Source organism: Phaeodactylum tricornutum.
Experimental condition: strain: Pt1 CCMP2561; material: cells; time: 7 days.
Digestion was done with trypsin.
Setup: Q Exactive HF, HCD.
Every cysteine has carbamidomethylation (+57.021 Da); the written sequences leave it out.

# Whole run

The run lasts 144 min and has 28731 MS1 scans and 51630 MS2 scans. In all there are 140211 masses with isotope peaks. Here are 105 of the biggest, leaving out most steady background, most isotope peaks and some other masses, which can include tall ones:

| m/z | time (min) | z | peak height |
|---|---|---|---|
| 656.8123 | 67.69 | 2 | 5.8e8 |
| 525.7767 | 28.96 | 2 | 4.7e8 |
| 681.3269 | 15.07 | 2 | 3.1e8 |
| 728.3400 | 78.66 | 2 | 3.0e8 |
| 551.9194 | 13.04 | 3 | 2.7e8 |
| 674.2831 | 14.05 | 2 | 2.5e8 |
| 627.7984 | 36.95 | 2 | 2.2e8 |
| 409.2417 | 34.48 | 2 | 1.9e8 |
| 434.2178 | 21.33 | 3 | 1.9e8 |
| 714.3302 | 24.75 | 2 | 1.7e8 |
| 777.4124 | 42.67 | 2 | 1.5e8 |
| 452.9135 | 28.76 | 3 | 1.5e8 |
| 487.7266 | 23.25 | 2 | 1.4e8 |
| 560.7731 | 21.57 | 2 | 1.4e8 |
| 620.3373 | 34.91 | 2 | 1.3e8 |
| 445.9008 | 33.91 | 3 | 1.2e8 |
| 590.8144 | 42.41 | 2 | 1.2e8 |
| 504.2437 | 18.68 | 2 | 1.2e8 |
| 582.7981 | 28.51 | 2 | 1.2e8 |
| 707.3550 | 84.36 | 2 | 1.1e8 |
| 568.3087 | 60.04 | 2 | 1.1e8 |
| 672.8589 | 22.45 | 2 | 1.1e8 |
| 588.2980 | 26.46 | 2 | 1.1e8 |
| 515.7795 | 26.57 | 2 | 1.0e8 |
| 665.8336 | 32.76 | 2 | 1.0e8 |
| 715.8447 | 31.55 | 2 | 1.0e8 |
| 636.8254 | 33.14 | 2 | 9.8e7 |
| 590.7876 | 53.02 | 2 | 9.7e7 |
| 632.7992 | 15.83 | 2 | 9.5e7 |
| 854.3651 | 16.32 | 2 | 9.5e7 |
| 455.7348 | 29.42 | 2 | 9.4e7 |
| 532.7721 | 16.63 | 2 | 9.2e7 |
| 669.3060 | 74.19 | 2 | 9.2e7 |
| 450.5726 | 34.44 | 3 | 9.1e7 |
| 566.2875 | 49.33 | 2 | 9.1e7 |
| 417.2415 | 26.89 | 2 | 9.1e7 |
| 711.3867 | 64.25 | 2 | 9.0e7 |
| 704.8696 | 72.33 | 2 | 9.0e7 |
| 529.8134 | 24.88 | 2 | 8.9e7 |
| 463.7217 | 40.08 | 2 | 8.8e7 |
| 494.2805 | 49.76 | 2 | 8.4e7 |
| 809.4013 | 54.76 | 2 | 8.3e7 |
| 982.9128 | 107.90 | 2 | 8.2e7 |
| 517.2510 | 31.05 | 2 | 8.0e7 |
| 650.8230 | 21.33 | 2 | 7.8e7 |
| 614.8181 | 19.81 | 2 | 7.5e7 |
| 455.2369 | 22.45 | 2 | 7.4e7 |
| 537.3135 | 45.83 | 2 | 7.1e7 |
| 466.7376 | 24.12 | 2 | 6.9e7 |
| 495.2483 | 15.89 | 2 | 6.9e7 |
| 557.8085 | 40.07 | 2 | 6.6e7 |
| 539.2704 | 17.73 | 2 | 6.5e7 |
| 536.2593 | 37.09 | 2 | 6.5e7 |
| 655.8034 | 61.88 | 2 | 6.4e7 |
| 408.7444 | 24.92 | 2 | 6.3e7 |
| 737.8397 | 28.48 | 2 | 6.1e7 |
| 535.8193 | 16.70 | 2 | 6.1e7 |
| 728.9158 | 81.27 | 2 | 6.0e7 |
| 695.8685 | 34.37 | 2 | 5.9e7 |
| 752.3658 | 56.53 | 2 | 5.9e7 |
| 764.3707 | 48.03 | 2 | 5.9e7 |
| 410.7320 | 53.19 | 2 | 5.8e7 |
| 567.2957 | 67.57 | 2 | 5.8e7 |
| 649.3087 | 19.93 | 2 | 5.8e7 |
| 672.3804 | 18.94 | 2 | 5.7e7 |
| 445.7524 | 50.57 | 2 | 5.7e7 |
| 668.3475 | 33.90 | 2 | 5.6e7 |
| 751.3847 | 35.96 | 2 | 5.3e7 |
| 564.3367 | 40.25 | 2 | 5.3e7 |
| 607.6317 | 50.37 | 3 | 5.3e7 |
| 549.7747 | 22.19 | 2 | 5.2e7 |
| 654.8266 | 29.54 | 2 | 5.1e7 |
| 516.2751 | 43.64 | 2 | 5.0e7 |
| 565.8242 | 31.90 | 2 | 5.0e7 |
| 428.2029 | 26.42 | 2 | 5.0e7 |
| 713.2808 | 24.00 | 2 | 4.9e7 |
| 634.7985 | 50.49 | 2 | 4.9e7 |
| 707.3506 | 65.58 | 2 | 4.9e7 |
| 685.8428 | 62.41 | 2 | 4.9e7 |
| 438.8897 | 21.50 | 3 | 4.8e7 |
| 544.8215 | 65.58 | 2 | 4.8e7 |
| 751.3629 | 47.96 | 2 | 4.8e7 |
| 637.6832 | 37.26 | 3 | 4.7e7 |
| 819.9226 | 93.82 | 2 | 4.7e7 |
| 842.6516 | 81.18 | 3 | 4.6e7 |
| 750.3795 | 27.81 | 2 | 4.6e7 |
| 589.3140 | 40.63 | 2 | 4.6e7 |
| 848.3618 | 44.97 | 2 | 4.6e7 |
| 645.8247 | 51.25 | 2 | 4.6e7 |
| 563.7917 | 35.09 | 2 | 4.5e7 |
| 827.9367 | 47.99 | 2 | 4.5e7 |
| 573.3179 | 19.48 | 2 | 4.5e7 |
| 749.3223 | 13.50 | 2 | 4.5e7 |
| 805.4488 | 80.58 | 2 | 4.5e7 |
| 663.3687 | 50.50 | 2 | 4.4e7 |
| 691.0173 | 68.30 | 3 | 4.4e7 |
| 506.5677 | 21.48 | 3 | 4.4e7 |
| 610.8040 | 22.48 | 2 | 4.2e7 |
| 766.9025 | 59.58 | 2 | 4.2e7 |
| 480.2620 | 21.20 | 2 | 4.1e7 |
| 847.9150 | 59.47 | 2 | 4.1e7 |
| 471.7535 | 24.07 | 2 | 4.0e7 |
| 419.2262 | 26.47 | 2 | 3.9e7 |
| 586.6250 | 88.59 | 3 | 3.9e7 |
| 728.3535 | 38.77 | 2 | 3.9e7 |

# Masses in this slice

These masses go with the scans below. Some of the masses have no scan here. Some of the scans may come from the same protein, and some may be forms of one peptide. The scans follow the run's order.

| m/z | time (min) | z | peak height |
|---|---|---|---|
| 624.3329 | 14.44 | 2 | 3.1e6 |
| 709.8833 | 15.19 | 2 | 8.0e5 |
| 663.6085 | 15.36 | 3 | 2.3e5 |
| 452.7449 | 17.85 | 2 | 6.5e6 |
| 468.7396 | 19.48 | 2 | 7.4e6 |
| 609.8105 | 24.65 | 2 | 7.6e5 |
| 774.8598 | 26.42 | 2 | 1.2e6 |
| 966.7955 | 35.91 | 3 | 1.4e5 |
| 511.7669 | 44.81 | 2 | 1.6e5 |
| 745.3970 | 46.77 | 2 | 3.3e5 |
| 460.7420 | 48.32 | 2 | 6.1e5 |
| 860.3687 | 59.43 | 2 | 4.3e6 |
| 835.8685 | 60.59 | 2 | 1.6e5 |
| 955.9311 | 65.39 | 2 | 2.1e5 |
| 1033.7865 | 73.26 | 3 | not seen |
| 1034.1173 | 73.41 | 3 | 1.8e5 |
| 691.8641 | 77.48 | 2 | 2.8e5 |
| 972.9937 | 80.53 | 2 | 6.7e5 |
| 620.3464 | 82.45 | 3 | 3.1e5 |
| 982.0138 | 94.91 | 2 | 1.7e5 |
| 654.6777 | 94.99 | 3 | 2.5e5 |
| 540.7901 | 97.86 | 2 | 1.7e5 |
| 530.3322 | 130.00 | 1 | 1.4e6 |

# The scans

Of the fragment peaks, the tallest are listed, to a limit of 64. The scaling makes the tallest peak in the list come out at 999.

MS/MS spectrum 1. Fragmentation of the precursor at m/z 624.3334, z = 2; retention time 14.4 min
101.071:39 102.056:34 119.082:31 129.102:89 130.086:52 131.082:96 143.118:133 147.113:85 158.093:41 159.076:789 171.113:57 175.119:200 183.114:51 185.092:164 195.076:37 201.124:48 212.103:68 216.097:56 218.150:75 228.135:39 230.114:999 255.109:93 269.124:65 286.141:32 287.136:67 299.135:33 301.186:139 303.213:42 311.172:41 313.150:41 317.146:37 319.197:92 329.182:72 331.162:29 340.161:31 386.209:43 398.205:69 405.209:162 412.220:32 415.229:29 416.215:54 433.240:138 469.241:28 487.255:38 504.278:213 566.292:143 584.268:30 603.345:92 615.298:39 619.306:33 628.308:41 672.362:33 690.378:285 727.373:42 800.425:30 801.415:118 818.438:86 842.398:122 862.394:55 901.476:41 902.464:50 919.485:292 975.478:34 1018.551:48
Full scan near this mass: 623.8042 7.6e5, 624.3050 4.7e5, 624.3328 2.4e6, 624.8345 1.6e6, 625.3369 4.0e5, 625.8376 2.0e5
Likeliest peptide: TGAVTQSVANTAK
Estimated confidence: secure, 99%
Competing matches: none close
Protein: Phosphoenolpyruvate/phosphate translocator (Tpt1, Q84XB7)
Peak assignments:
  147.11 y1
  218.15 y2
  319.20 y3
  433.24 y4
  504.28 y5
  603.35 y6
  690.38 y7
  818.44 y8
  919.49 y9
  1018.55 y10
  159.08 b2
  230.11 b3
  329.18 b4
  129.10 y1-H2O
  130.09 y1-NH3
  201.12 y2-NH3
  301.19 y3-H2O
  415.23 y4-H2O
  416.22 y4-NH3
  487.26 y5-NH3
  672.36 y7-H2O
  800.43 y8-H2O
  801.42 y8-NH3
  901.48 y9-H2O
  902.46 y9-NH3
  212.10 b3-H2O
  311.17 b4-H2O
  412.22 b5-H2O
  131.08 a2
  143.12 int(AV-CO)
  171.11 int(AV)
  216.10 int(QS)
  228.14 int(GAV)
  269.12 int(ANT-H2O)
  287.14 int(ANT)
  299.14 int(TQS-H2O)
  317.15 int(TQS)
  101.07 immonium Q

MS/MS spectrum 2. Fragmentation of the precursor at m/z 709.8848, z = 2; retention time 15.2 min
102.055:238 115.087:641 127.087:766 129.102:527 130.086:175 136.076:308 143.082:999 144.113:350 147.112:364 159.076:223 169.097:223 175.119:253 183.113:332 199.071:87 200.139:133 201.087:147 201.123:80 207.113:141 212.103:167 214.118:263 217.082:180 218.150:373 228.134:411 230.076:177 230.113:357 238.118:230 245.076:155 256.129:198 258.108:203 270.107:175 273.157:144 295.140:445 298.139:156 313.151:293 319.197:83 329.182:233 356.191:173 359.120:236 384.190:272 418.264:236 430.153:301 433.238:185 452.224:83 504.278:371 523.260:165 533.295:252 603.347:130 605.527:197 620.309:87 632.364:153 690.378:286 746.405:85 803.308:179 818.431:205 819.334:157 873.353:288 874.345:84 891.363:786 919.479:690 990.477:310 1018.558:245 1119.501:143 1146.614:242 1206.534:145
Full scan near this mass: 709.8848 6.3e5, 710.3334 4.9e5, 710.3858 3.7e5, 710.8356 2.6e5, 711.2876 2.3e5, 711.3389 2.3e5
Compared with scan 1, this peptide measures about 171.10 Da heavier. Recurring here: scan 1's y3, y4, y5, y6, y7, y8, y9 and y10.
Likeliest peptide: K[+43.0058]TGAVTQSVANTAK
Estimated confidence: favoured, 75%
Competing matches: [+43.0058]-KTGAVTQSVANTAK (outside chance, 15%)
Protein: Phosphoenolpyruvate/phosphate translocator (Tpt1, Q84XB7)
Peak assignments (first sequence):
  147.11 y1
  218.15 y2
  319.20 y3
  433.24 y4
  504.28 y5
  603.35 y6
  690.38 y7
  818.43 y8
  919.48 y9
  1018.56 y10
  1146.61 y12
  273.16 b2
  129.10 y1-H2O
  130.09 y1-NH3
  200.14 y2-H2O
  201.12 y2-NH3
  256.13 b2-NH3
  313.15 b3-NH3
  384.19 b4-NH3
  356.19 b7-H2O^2+
  144.11 a1
  212.10 int(TGA-H2O)
  228.13 int(GAV)
  230.11 int(TGA)
  329.18 int(VTQ)

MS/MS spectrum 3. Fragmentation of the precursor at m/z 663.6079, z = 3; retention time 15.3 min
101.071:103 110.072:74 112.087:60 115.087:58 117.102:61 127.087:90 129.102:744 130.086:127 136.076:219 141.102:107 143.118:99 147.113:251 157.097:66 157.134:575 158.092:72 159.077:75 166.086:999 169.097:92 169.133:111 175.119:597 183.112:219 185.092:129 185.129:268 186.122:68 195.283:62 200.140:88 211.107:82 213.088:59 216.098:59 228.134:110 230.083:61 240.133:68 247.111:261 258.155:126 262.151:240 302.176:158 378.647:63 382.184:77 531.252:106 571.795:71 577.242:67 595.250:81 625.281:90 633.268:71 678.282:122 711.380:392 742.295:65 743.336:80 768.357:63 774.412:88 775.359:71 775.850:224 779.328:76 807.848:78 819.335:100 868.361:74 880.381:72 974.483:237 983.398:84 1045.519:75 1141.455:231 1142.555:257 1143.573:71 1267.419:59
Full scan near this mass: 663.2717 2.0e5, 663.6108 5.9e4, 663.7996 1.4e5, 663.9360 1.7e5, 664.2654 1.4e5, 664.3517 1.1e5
Likeliest peptide: unknown

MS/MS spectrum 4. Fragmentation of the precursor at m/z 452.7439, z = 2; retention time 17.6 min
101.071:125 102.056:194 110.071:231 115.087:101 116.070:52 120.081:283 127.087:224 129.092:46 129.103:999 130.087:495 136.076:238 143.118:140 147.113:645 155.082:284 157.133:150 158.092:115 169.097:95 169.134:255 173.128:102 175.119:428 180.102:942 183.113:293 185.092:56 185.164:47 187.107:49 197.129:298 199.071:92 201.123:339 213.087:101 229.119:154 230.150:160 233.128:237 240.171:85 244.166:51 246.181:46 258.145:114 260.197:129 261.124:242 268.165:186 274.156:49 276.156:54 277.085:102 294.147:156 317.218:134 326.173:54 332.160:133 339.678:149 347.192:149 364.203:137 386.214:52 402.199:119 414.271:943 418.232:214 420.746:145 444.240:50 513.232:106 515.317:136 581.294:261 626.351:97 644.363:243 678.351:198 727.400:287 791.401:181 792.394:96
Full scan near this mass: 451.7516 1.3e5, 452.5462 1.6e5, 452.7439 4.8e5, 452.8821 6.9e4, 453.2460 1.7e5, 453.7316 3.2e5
Likeliest peptide: LM[+15.9949]ETPGLK
Estimated confidence: secure, 99%
Competing matches: none close
Protein: Phosphoenolpyruvate/phosphate translocator (Tpt1, Q84XB7)
Peak assignments:
  147.11 y1
  260.20 y2
  317.22 y3
  414.27 y4
  515.32 y5
  644.36 y6
  791.40 y7
  261.12 b2
  129.10 y1-H2O
  130.09 y1-NH3
  626.35 y6-H2O
  727.40 y7-CH4SO
  197.13 b2-CH4SO
  233.13 a2
  420.75 prec-CH4SO^2+
  268.17 int(PGL)
  102.06 immonium E
Apparently also in the isolation window: LDPYAAEK, charge 2, m/z 453.73; its peaks: b2 229.12, y2 276.16, b3 326.17, y3 347.19, y4 418.23, y5 581.29

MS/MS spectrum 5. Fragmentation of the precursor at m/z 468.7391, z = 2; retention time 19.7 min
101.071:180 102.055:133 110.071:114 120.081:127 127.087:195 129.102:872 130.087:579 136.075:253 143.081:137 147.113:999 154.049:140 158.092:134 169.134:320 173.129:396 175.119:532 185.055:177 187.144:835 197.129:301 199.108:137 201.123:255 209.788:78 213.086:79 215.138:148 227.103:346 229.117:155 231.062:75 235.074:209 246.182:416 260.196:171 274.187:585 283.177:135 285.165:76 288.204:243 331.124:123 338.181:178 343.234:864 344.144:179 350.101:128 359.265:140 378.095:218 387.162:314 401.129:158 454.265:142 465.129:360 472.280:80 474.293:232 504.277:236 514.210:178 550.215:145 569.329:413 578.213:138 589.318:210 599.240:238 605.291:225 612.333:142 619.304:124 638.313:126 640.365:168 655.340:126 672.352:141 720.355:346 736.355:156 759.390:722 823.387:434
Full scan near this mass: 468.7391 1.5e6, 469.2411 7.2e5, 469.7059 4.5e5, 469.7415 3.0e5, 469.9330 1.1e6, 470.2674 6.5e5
Likeliest peptide: ISM[+15.9949]DDIVK
Estimated confidence: secure, 99%
Competing matches: none close
Protein: Phosphoenolpyruvate/phosphate translocator (Tpt1, Q84XB7)
Peak assignments:
  147.11 y1
  246.18 y2
  359.27 y3
  474.29 y4
  589.32 y5
  736.36 y6
  823.39 y7
  201.12 b2
  578.21 b5
  129.10 y1-H2O
  130.09 y1-NH3
  672.35 y6-CH4SO
  759.39 y7-CH4SO
  173.13 a2
  550.22 a5
  344.14 int(DDI)
  350.10 int(SM[+15.9949]D)
  378.10 int(M[+15.9949]DD)
  465.13 int(SM[+15.9949]DD)

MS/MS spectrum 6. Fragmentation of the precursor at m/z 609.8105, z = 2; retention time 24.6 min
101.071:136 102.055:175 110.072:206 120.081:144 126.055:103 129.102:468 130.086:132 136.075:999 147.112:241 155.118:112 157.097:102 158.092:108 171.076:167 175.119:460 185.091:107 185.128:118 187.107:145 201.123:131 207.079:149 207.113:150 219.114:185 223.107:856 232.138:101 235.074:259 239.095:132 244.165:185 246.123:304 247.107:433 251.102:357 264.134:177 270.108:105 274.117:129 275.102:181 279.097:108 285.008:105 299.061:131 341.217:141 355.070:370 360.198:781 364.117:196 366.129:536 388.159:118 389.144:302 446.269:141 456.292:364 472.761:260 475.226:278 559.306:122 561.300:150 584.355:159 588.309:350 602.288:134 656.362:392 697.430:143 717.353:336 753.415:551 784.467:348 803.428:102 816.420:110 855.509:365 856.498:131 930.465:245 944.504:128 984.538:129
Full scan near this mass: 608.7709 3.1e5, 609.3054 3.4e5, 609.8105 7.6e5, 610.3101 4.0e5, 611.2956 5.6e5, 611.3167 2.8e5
Likeliest peptide: M[+15.9949]SEASIQPALR
Estimated confidence: secure, 99%
Competing matches: none close
Protein: Signal recognition particle SRP54 helical bundle domain-containing protein (PTTT1_LOCUS37616, A0A8J9X633)
Peak assignments:
  175.12 y1
  456.29 y4
  584.36 y5
  697.43 y6
  784.47 y7
  855.51 y8
  984.54 y9
  235.07 b2
  364.12 b3
  158.09 y1-NH3
  171.08 b2-CH4SO
  207.08 a2
  101.07 immonium Q
  102.06 immonium E

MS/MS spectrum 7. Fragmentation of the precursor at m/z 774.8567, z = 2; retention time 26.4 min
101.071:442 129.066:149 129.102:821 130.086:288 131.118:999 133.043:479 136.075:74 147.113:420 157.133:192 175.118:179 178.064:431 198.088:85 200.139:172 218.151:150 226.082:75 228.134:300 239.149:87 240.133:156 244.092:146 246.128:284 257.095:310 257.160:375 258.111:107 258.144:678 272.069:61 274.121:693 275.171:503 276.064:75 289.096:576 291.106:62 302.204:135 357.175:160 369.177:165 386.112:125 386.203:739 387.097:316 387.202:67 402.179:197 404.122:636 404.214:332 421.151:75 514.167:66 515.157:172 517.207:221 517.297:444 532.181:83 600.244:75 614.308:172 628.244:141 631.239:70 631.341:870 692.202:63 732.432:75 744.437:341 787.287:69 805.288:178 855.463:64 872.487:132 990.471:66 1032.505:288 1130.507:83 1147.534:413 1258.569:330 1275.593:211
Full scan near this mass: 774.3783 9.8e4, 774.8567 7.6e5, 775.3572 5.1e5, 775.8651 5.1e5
Likeliest peptide: ICQDCQINLEQK
Estimated confidence: probable, 90%
Competing matches: none close
Protein: Large ribosomal subunit protein uL4c (rpl4, A0T0H9)
Peak assignments:
  147.11 y1
  275.17 y2
  404.21 y3
  517.30 y4
  631.34 y5
  872.49 y7
  1032.51 y8
  1147.53 y9
  1275.59 y10
  274.12 b2
  402.18 b3
  517.21 b4
  805.29 b6
  129.10 y1-H2O
  130.09 y1-NH3
  257.16 y2-H2O
  258.14 y2-NH3
  386.20 y3-H2O
  614.31 y5-NH3
  855.46 y7-NH3
  1130.51 y9-NH3
  1258.57 y10-NH3
  787.29 b6-H2O
  246.13 a2
  200.14 int(IN-CO)
  228.13 int(IN)
  244.09 int(QD)
  276.06 int(DC)
  289.10 int(CQ)
  357.18 int(NLE)
  404.12 int(CQD)
  532.18 int(QDCQ)
  101.07 immonium Q
  133.04 immonium C(cam)

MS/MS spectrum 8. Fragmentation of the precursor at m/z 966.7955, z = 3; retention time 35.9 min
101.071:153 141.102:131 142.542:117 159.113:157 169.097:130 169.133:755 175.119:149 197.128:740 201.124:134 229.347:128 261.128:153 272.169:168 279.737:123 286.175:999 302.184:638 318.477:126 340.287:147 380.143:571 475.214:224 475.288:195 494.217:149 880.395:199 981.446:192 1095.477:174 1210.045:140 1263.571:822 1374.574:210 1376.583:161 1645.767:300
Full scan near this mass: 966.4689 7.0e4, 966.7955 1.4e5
Likeliest peptide: SVVTNTESNQAM[+15.9949]LIQPANTGGSTTSNEK isolated at M+3
Estimated confidence: uncertain, 55%
Competing matches: none of these (uncertain, 45%)
Protein: HSF-type DNA-binding domain-containing protein (PTTT1_LOCUS39007, A0A8J9SST9), if the peptide is right
Peak assignments:
  880.40 y9
  981.45 y10
  1095.48 y11
  1263.57 y13
  286.18 b3
  169.10 b2-H2O
  159.11 a2
  101.07 immonium Q

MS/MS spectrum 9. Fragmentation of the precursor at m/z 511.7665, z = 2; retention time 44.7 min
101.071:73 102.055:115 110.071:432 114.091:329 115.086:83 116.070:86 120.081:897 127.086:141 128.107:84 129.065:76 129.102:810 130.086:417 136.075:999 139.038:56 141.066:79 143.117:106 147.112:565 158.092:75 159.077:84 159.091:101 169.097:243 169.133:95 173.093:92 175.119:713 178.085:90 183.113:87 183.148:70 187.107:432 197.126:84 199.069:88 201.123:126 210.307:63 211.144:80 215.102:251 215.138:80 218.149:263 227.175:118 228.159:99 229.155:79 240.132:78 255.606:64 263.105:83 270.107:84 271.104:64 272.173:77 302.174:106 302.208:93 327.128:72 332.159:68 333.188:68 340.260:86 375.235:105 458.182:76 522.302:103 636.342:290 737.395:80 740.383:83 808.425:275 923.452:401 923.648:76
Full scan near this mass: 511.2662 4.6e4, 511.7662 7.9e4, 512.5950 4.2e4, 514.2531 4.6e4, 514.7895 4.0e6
Likeliest peptide: VDATNFLSR
Estimated confidence: secure, 99%
Competing matches: none close
Protein: beta-N-acetylhexosaminidase (PHATRDRAFT_49563, B7GB18)
Peak assignments:
  175.12 y1
  375.24 y3
  522.30 y4
  636.34 y5
  737.40 y6
  808.43 y7
  923.45 y8
  215.10 b2
  158.09 y1-NH3
  187.11 a2
  120.08 immonium F

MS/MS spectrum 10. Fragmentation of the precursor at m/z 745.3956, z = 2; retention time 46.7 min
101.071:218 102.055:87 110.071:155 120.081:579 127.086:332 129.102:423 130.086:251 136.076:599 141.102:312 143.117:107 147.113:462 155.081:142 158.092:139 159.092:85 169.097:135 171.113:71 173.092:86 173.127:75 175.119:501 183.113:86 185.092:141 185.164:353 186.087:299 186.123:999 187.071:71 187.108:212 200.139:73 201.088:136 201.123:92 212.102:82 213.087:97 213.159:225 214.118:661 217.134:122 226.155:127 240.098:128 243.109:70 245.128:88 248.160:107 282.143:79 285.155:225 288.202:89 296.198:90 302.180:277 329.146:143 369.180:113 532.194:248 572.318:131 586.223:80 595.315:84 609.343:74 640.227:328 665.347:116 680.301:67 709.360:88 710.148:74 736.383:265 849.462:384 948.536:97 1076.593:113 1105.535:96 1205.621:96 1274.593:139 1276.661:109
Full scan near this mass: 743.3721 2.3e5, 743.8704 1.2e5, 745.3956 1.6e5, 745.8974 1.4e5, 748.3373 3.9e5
Likeliest peptide: NVAEQVLANTTTTK
Estimated confidence: secure, 99%
Competing matches: none close
Protein: Uncharacterized protein (PHATRDRAFT_48259, B7G6I7)
Peak assignments:
  147.11 y1
  248.16 y2
  665.35 y6
  736.38 y7
  849.46 y8
  948.54 y9
  1076.59 y10
  1276.66 y12
  214.12 b2
  285.16 b3
  129.10 y1-H2O
  130.09 y1-NH3
  186.12 a2
  329.15 int(AEQ)
  101.07 immonium Q
  102.06 immonium E

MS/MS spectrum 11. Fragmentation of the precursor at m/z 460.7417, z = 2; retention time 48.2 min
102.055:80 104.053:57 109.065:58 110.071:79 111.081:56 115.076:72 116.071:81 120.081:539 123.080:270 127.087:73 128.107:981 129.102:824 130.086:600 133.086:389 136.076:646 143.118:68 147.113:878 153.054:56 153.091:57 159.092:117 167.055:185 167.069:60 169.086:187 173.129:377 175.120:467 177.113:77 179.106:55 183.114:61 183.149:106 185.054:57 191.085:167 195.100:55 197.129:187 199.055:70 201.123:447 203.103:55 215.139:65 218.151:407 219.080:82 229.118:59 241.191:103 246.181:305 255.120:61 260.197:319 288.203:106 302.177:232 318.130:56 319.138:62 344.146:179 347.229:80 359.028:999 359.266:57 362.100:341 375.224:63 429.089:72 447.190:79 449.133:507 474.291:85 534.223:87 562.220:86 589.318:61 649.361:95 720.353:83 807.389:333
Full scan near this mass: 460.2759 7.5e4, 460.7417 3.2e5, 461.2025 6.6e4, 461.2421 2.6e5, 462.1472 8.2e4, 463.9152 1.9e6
Compared with scan 5, the neutral mass is about 15.99 Da lighter. The peaks in common include that scan's b2, y1, y2, y3, y4 and y5. Shifted by that mass: that scan's b5 to 562.22, y6 to 720.35, y7 to 807.39.
Likeliest peptide: ISMDDIVK
Estimated confidence: secure, 99%
Competing matches: none close
Protein: Phosphoenolpyruvate/phosphate translocator (Tpt1, Q84XB7)
Peak assignments:
  147.11 y1
  246.18 y2
  359.27 y3
  474.29 y4
  589.32 y5
  720.35 y6
  807.39 y7
  201.12 b2
  447.19 b4
  562.22 b5
  129.10 y1-H2O
  130.09 y1-NH3
  183.11 b2-H2O
  173.13 a2
  534.22 a5
  344.15 int(DDI)
  362.10 int(MDD)
  449.13 int(SMDD)
  104.05 immonium M

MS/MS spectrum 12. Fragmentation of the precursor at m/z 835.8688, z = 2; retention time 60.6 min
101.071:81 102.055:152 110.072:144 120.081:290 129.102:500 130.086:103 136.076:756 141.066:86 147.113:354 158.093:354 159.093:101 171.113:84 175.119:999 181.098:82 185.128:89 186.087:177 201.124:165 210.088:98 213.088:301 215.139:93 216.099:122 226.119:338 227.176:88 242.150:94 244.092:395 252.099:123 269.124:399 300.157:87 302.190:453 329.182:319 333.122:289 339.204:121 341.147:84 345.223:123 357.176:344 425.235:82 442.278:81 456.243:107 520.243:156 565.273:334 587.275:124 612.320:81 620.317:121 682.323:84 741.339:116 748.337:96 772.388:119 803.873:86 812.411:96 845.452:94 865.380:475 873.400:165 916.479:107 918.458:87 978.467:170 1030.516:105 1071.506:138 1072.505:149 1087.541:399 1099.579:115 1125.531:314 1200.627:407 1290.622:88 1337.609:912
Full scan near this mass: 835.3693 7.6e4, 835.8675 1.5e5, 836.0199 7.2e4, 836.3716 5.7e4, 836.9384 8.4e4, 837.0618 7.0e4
Likeliest peptide: NAM[+15.9949]PDFLGQDFQDR isolated at M+1
Estimated confidence: secure, 99%
Competing matches: none close
Protein: HSF-type DNA-binding domain-containing protein (PTTT1_LOCUS39007, A0A8J9SST9)
Peak assignments:
  175.12 y1
  565.27 y4
  865.38 y7
  978.47 y8
  1125.53 y9
  1337.61 y11
  186.09 b2
  333.12 b3
  269.12 b3-CH4SO
  158.09 a2
  101.07 immonium Q
  120.08 immonium F

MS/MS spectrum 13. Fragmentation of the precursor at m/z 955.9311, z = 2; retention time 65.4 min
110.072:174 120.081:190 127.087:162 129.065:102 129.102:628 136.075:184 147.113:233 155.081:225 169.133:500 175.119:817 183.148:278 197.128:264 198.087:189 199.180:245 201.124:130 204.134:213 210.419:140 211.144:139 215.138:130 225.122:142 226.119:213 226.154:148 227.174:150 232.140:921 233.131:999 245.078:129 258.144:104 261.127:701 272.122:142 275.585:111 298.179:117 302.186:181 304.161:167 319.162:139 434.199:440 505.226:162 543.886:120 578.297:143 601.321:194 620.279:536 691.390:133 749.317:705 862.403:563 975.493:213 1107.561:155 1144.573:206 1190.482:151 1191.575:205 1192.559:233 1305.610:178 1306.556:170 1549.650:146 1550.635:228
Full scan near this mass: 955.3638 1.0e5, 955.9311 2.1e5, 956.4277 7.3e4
Likeliest peptide: M[+15.9949]LTDENSEIIEWSDGR
Estimated confidence: probable, 90%
Competing matches: none close
Protein: HSF-type DNA-binding domain-containing protein (PTTT1_LOCUS39007, A0A8J9SST9)
Peak assignments:
  175.12 y1
  232.14 y2
  434.20 y4
  620.28 y5
  749.32 y6
  862.40 y7
  975.49 y8
  1191.58 y10
  1305.61 y11
  1549.65 y13
  261.13 b2
  197.13 b2-CH4SO
  298.18 b3-CH4SO
  233.13 a2
  199.18 int(II-CO)
  215.14 int(LT)
  227.17 int(II)
  245.08 int(DE)

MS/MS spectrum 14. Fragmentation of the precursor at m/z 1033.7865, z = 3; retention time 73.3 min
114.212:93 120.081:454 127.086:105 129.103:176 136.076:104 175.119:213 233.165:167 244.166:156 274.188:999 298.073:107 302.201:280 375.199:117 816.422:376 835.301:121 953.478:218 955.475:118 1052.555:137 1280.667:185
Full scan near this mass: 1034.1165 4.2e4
Likeliest peptide: FLPGSAM[+15.9949]ECDYDEDTAEVVHLENADVR isolated at M+1
Estimated confidence: uncertain, 60%
Competing matches: none of these (uncertain, 40%)
Protein: J domain-containing protein (PTTT1_LOCUS18631, A0A8J9SKD5), if the peptide is right
Peak assignments:
  175.12 y1
  274.19 y2
  816.42 y7
  953.48 y8
  1052.56 y9
  1280.67 y11
  233.17 a2
  120.08 immonium F
  136.08 immonium Y

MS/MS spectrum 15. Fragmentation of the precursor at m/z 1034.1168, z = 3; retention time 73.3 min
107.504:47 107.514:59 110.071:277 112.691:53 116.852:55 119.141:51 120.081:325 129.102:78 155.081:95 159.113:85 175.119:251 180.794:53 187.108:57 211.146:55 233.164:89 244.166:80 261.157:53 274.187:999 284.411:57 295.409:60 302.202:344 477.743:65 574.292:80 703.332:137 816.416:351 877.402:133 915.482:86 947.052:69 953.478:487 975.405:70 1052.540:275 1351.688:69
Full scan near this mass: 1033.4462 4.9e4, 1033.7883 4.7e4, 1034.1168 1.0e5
Likeliest peptide: FLPGSAM[+15.9949]ECDYDEDTAEVVHLENADVR isolated at M+2
Estimated confidence: probable, 90%
Competing matches: none close
Protein: J domain-containing protein (PTTT1_LOCUS18631, A0A8J9SKD5)
Peak assignments:
  175.12 y1
  274.19 y2
  574.29 y5
  703.33 y6
  816.42 y7
  953.48 y8
  1052.54 y9
  1351.69 y12
  261.16 b2
  233.16 a2
  155.08 int(PG)
  110.07 immonium H
  120.08 immonium F

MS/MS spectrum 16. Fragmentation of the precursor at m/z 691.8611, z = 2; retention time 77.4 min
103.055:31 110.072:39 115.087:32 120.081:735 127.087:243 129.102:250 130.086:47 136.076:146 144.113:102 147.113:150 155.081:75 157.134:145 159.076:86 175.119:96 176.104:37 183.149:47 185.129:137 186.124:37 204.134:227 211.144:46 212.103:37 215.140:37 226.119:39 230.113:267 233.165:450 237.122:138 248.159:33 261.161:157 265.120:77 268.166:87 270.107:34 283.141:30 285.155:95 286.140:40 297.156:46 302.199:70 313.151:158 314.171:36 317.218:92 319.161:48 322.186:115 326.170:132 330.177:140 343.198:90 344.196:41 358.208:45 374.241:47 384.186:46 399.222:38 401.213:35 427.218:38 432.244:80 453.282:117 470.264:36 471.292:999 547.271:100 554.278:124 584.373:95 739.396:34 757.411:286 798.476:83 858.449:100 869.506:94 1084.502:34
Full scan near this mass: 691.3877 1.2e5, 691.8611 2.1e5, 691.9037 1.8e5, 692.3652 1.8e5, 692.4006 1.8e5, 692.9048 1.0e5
Likeliest peptide: FITYTPLDLN[+0.9840]GK
Estimated confidence: secure, 99%
Competing matches: none close
Protein: Large ribosomal subunit protein uL4c (rpl4, A0T0H9)
Peak assignments:
  147.11 y1
  204.13 y2
  319.16 y3
  432.24 y4
  547.27 y5
  757.41 y7
  858.45 y8
  261.16 b2
  129.10 y1-H2O
  130.09 y1-NH3
  186.12 y2-H2O
  739.40 y7-H2O
  344.20 b3-H2O
  233.17 a2
  286.14 int(LN[+0.9840]G)
  326.17 int(PLD)
  427.22 int(TPLD)
  554.28 int(PLDLN[+0.9840])
  120.08 immonium F
  136.08 immonium Y

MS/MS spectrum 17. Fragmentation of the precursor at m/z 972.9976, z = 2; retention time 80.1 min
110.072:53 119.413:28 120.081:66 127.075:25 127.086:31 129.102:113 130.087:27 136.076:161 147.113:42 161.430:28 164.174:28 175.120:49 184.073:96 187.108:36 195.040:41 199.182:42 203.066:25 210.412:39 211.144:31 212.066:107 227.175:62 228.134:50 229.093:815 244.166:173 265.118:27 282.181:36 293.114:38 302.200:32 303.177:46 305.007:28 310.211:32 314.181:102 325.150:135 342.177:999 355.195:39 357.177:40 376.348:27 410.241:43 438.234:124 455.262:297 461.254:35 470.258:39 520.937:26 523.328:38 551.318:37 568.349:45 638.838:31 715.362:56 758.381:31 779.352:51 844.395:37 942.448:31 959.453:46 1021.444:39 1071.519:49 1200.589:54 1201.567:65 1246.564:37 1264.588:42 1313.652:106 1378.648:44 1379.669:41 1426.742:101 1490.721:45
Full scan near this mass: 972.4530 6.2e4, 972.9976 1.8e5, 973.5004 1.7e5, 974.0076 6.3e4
Likeliest peptide: NNILIIENLETGM[+15.9949]TEPK
Estimated confidence: secure, 99%
Competing matches: none close
Protein: Large ribosomal subunit protein uL4c (rpl4, A0T0H9)
Peak assignments:
  147.11 y1
  244.17 y2
  779.35 y7
  1264.59 y11
  1490.72 y13
  229.09 b2
  342.18 b3
  455.26 b4
  568.35 b5
  129.10 y1-H2O
  130.09 y1-NH3
  355.20 y3-H2O
  715.36 y7-CH4SO
  1246.56 y11-H2O
  1313.65 y12-CH4SO
  1426.74 y13-CH4SO
  212.07 b2-NH3
  325.15 b3-NH3
  438.23 b4-NH3
  551.32 b5-NH3
  314.18 a3
  199.18 int(IL-CO)
  227.18 int(IL)
  228.13 int(NI)
  357.18 int(IEN)
  470.26 int(IIEN)

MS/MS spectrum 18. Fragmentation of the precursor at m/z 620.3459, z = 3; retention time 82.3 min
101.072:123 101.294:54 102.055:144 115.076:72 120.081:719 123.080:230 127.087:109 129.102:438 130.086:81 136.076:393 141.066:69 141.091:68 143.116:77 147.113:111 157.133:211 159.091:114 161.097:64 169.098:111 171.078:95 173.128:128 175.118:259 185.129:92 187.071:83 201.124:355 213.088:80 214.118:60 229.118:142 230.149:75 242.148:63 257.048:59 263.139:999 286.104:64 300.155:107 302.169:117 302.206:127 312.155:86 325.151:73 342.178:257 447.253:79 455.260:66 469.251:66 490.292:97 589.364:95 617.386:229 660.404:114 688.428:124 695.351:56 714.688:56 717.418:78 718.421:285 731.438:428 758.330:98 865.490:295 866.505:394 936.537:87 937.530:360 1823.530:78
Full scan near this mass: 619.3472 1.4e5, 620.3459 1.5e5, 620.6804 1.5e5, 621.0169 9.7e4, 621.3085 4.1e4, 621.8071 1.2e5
Likeliest peptide: none found

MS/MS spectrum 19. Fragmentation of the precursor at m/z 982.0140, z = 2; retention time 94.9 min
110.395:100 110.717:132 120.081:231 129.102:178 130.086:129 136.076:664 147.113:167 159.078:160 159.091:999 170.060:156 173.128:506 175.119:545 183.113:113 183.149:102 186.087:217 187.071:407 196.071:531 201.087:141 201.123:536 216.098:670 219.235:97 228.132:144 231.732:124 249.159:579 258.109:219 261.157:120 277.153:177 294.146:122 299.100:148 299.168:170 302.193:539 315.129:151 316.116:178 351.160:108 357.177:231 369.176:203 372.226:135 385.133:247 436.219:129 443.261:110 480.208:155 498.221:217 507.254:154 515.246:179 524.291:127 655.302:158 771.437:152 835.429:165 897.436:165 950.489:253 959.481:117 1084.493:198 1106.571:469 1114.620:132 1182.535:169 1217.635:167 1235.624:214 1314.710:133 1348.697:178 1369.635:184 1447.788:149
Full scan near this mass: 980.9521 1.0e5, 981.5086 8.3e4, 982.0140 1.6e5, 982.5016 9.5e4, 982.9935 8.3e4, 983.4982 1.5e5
Likeliest peptide: SLGQEVLEGVTAEQQFVK isolated at M+1
Estimated confidence: probable, 90%
Competing matches: none close
Protein: Signal recognition particle SRP54 helical bundle domain-containing protein (PTTT1_LOCUS37616, A0A8J9X633)
Peak assignments:
  147.11 y1
  950.49 y8
  1106.57 y10
  1235.62 y11
  1348.70 y12
  1447.79 y13
  201.12 b2
  515.25 b5
  129.10 y1-H2O
  130.09 y1-NH3
  1217.64 y11-H2O
  183.11 b2-H2O
  369.18 b4-NH3
  498.22 b5-NH3
  173.13 a2
  299.17 int(LGQ)
  315.13 int(GQE)
  357.18 int(QEV)
  120.08 immonium F

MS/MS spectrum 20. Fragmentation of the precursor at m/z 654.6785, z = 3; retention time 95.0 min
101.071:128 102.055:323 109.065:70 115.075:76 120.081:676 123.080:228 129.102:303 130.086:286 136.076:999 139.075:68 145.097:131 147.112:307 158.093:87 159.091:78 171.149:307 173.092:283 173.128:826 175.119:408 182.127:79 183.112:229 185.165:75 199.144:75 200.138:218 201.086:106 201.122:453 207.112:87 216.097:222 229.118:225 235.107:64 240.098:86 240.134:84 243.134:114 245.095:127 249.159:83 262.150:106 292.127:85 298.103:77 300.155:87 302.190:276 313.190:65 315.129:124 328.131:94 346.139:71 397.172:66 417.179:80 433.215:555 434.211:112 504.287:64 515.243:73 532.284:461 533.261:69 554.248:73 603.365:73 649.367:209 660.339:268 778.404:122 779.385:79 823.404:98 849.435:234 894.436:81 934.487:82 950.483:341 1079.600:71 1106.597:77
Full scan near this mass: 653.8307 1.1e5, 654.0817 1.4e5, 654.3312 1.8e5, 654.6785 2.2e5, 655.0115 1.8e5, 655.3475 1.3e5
Likeliest peptide: SLGQEVLEGVTAEQQFVK
Estimated confidence: probable, 90%
Competing matches: none close
Protein: Signal recognition particle SRP54 helical bundle domain-containing protein (PTTT1_LOCUS37616, A0A8J9X633)
Peak assignments:
  147.11 y1
  649.37 y5
  778.40 y6
  849.44 y7
  950.48 y8
  1106.60 y10
  201.12 b2
  515.24 b5
  129.10 y1-H2O
  130.09 y1-NH3
  504.29 y4-NH3
  183.11 b2-H2O
  240.13 b3-H2O
  173.13 a2
  300.16 int(LEG)
  315.13 int(GQE)
  101.07 immonium Q
  102.06 immonium E
  120.08 immonium F
Apparently also in the isolation window: VVNTATVEFPM[+15.9949]TALVEAYQVGNSR, charge 4, m/z 653.83; its peaks: y1 175.12, b2 199.14, y2 262.15, y4 433.22, y5 532.28, y6 660.34, y7 823.40, y8 894.44

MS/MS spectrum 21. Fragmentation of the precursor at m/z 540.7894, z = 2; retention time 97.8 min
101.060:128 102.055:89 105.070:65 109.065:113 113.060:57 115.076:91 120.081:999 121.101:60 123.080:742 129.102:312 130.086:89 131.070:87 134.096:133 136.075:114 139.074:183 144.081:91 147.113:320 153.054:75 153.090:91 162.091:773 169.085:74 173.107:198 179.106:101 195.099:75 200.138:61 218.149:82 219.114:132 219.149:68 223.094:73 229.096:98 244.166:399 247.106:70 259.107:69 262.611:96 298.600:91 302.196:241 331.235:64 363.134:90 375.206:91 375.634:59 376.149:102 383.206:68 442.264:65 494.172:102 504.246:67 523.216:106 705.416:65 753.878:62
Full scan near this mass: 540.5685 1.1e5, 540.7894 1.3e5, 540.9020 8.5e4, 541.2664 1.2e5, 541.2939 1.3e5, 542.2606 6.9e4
Likeliest peptide: [+42.0106]-FGEFVQLAK
Estimated confidence: probable, 85%
Competing matches: none of these (outside chance, 15%)
Protein: Phosphoenolpyruvate/phosphate translocator (Tpt1, Q84XB7)
Peak assignments:
  147.11 y1
  218.15 y2
  331.24 y3
  247.11 b2
  376.15 b3
  523.22 b4
  129.10 y1-H2O
  130.09 y1-NH3
  200.14 y2-H2O
  442.26 y4-NH3
  229.10 b2-H2O
  162.09 a1
  219.11 a2
  504.25 int(EFVQ)
  102.06 immonium E
  120.08 immonium F

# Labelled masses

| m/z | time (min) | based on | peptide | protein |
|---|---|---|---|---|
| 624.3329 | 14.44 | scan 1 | TGAVTQSVANTAK | Tpt1 |
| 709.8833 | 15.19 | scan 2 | K[+43.0058]TGAVTQSVANTAK (site uncertain) | Tpt1 |
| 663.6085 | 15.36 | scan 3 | unknown | - |
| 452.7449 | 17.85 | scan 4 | LM[+15.9949]ETPGLK | Tpt1 |
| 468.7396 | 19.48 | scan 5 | ISM[+15.9949]DDIVK | Tpt1 |
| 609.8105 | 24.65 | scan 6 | M[+15.9949]SEASIQPALR | Signal recognition particle SRP54 helical bundle domain-containing protein (A0A8J9X633) |
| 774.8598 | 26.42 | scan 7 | ICQDCQINLEQK | rpl4 |
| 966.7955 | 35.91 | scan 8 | SVVTNTESNQAM[+15.9949]LIQPANTGGSTTSNEK isolated at M+3 (uncertain) | HSF-type DNA-binding domain-containing protein (A0A8J9SST9), if the peptide is right |
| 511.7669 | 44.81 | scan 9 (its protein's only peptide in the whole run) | VDATNFLSR | beta-N-acetylhexosaminidase (B7GB18) (rests on one peptide) |
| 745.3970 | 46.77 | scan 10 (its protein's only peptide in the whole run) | NVAEQVLANTTTTK | Uncharacterized protein (B7G6I7) (rests on one peptide) |
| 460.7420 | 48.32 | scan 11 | ISMDDIVK | Tpt1 |
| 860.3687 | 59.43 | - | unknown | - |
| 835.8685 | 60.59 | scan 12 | NAM[+15.9949]PDFLGQDFQDR isolated at M+1 | HSF-type DNA-binding domain-containing protein (A0A8J9SST9) |
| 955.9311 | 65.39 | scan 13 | M[+15.9949]LTDENSEIIEWSDGR | HSF-type DNA-binding domain-containing protein (A0A8J9SST9) |
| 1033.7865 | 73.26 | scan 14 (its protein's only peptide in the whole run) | FLPGSAM[+15.9949]ECDYDEDTAEVVHLENADVR isolated at M+1 (uncertain) | J domain-containing protein (A0A8J9SKD5), if the peptide is right (rests on one peptide) |
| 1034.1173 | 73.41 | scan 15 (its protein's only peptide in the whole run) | FLPGSAM[+15.9949]ECDYDEDTAEVVHLENADVR isolated at M+2 | J domain-containing protein (A0A8J9SKD5) (rests on one peptide) |
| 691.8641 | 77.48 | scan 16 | FITYTPLDLN[+0.9840]GK | rpl4 |
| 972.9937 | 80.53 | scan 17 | NNILIIENLETGM[+15.9949]TEPK | rpl4 |
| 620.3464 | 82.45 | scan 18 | unknown | - |
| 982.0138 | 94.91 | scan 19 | SLGQEVLEGVTAEQQFVK isolated at M+1 | Signal recognition particle SRP54 helical bundle domain-containing protein (A0A8J9X633) |
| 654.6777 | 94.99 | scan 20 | SLGQEVLEGVTAEQQFVK | Signal recognition particle SRP54 helical bundle domain-containing protein (A0A8J9X633) |
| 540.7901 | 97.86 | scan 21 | [+42.0106]-FGEFVQLAK | Tpt1 |
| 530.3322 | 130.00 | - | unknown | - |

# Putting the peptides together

- Scans 1, 2, 4, 5, 11 and 21: 5 peptides of Phosphoenolpyruvate/phosphate translocator (Tpt1, Q84XB7). These scans cover residues 143-150, 250-257, 290-298 and 327-340 of its 385 residues.
- Scans 6, 19 and 20: 2 peptides of Signal recognition particle SRP54 helical bundle domain-containing protein (PTTT1_LOCUS37616, A0A8J9X633). These scans cover residues 1-11 and 38-55 of its 119 residues.
- Scans 7, 16 and 17: 3 peptides of Large ribosomal subunit protein uL4c (rpl4, A0T0H9). These scans cover residues 6-17, 124-140 and 147-158 of its 215 residues.
- Scans 12 and 13: 2 peptides of HSF-type DNA-binding domain-containing protein (PTTT1_LOCUS39007, A0A8J9SST9). These scans cover residues 54-67 and 84-99 of its 551 residues. Scan 8 may belong here too.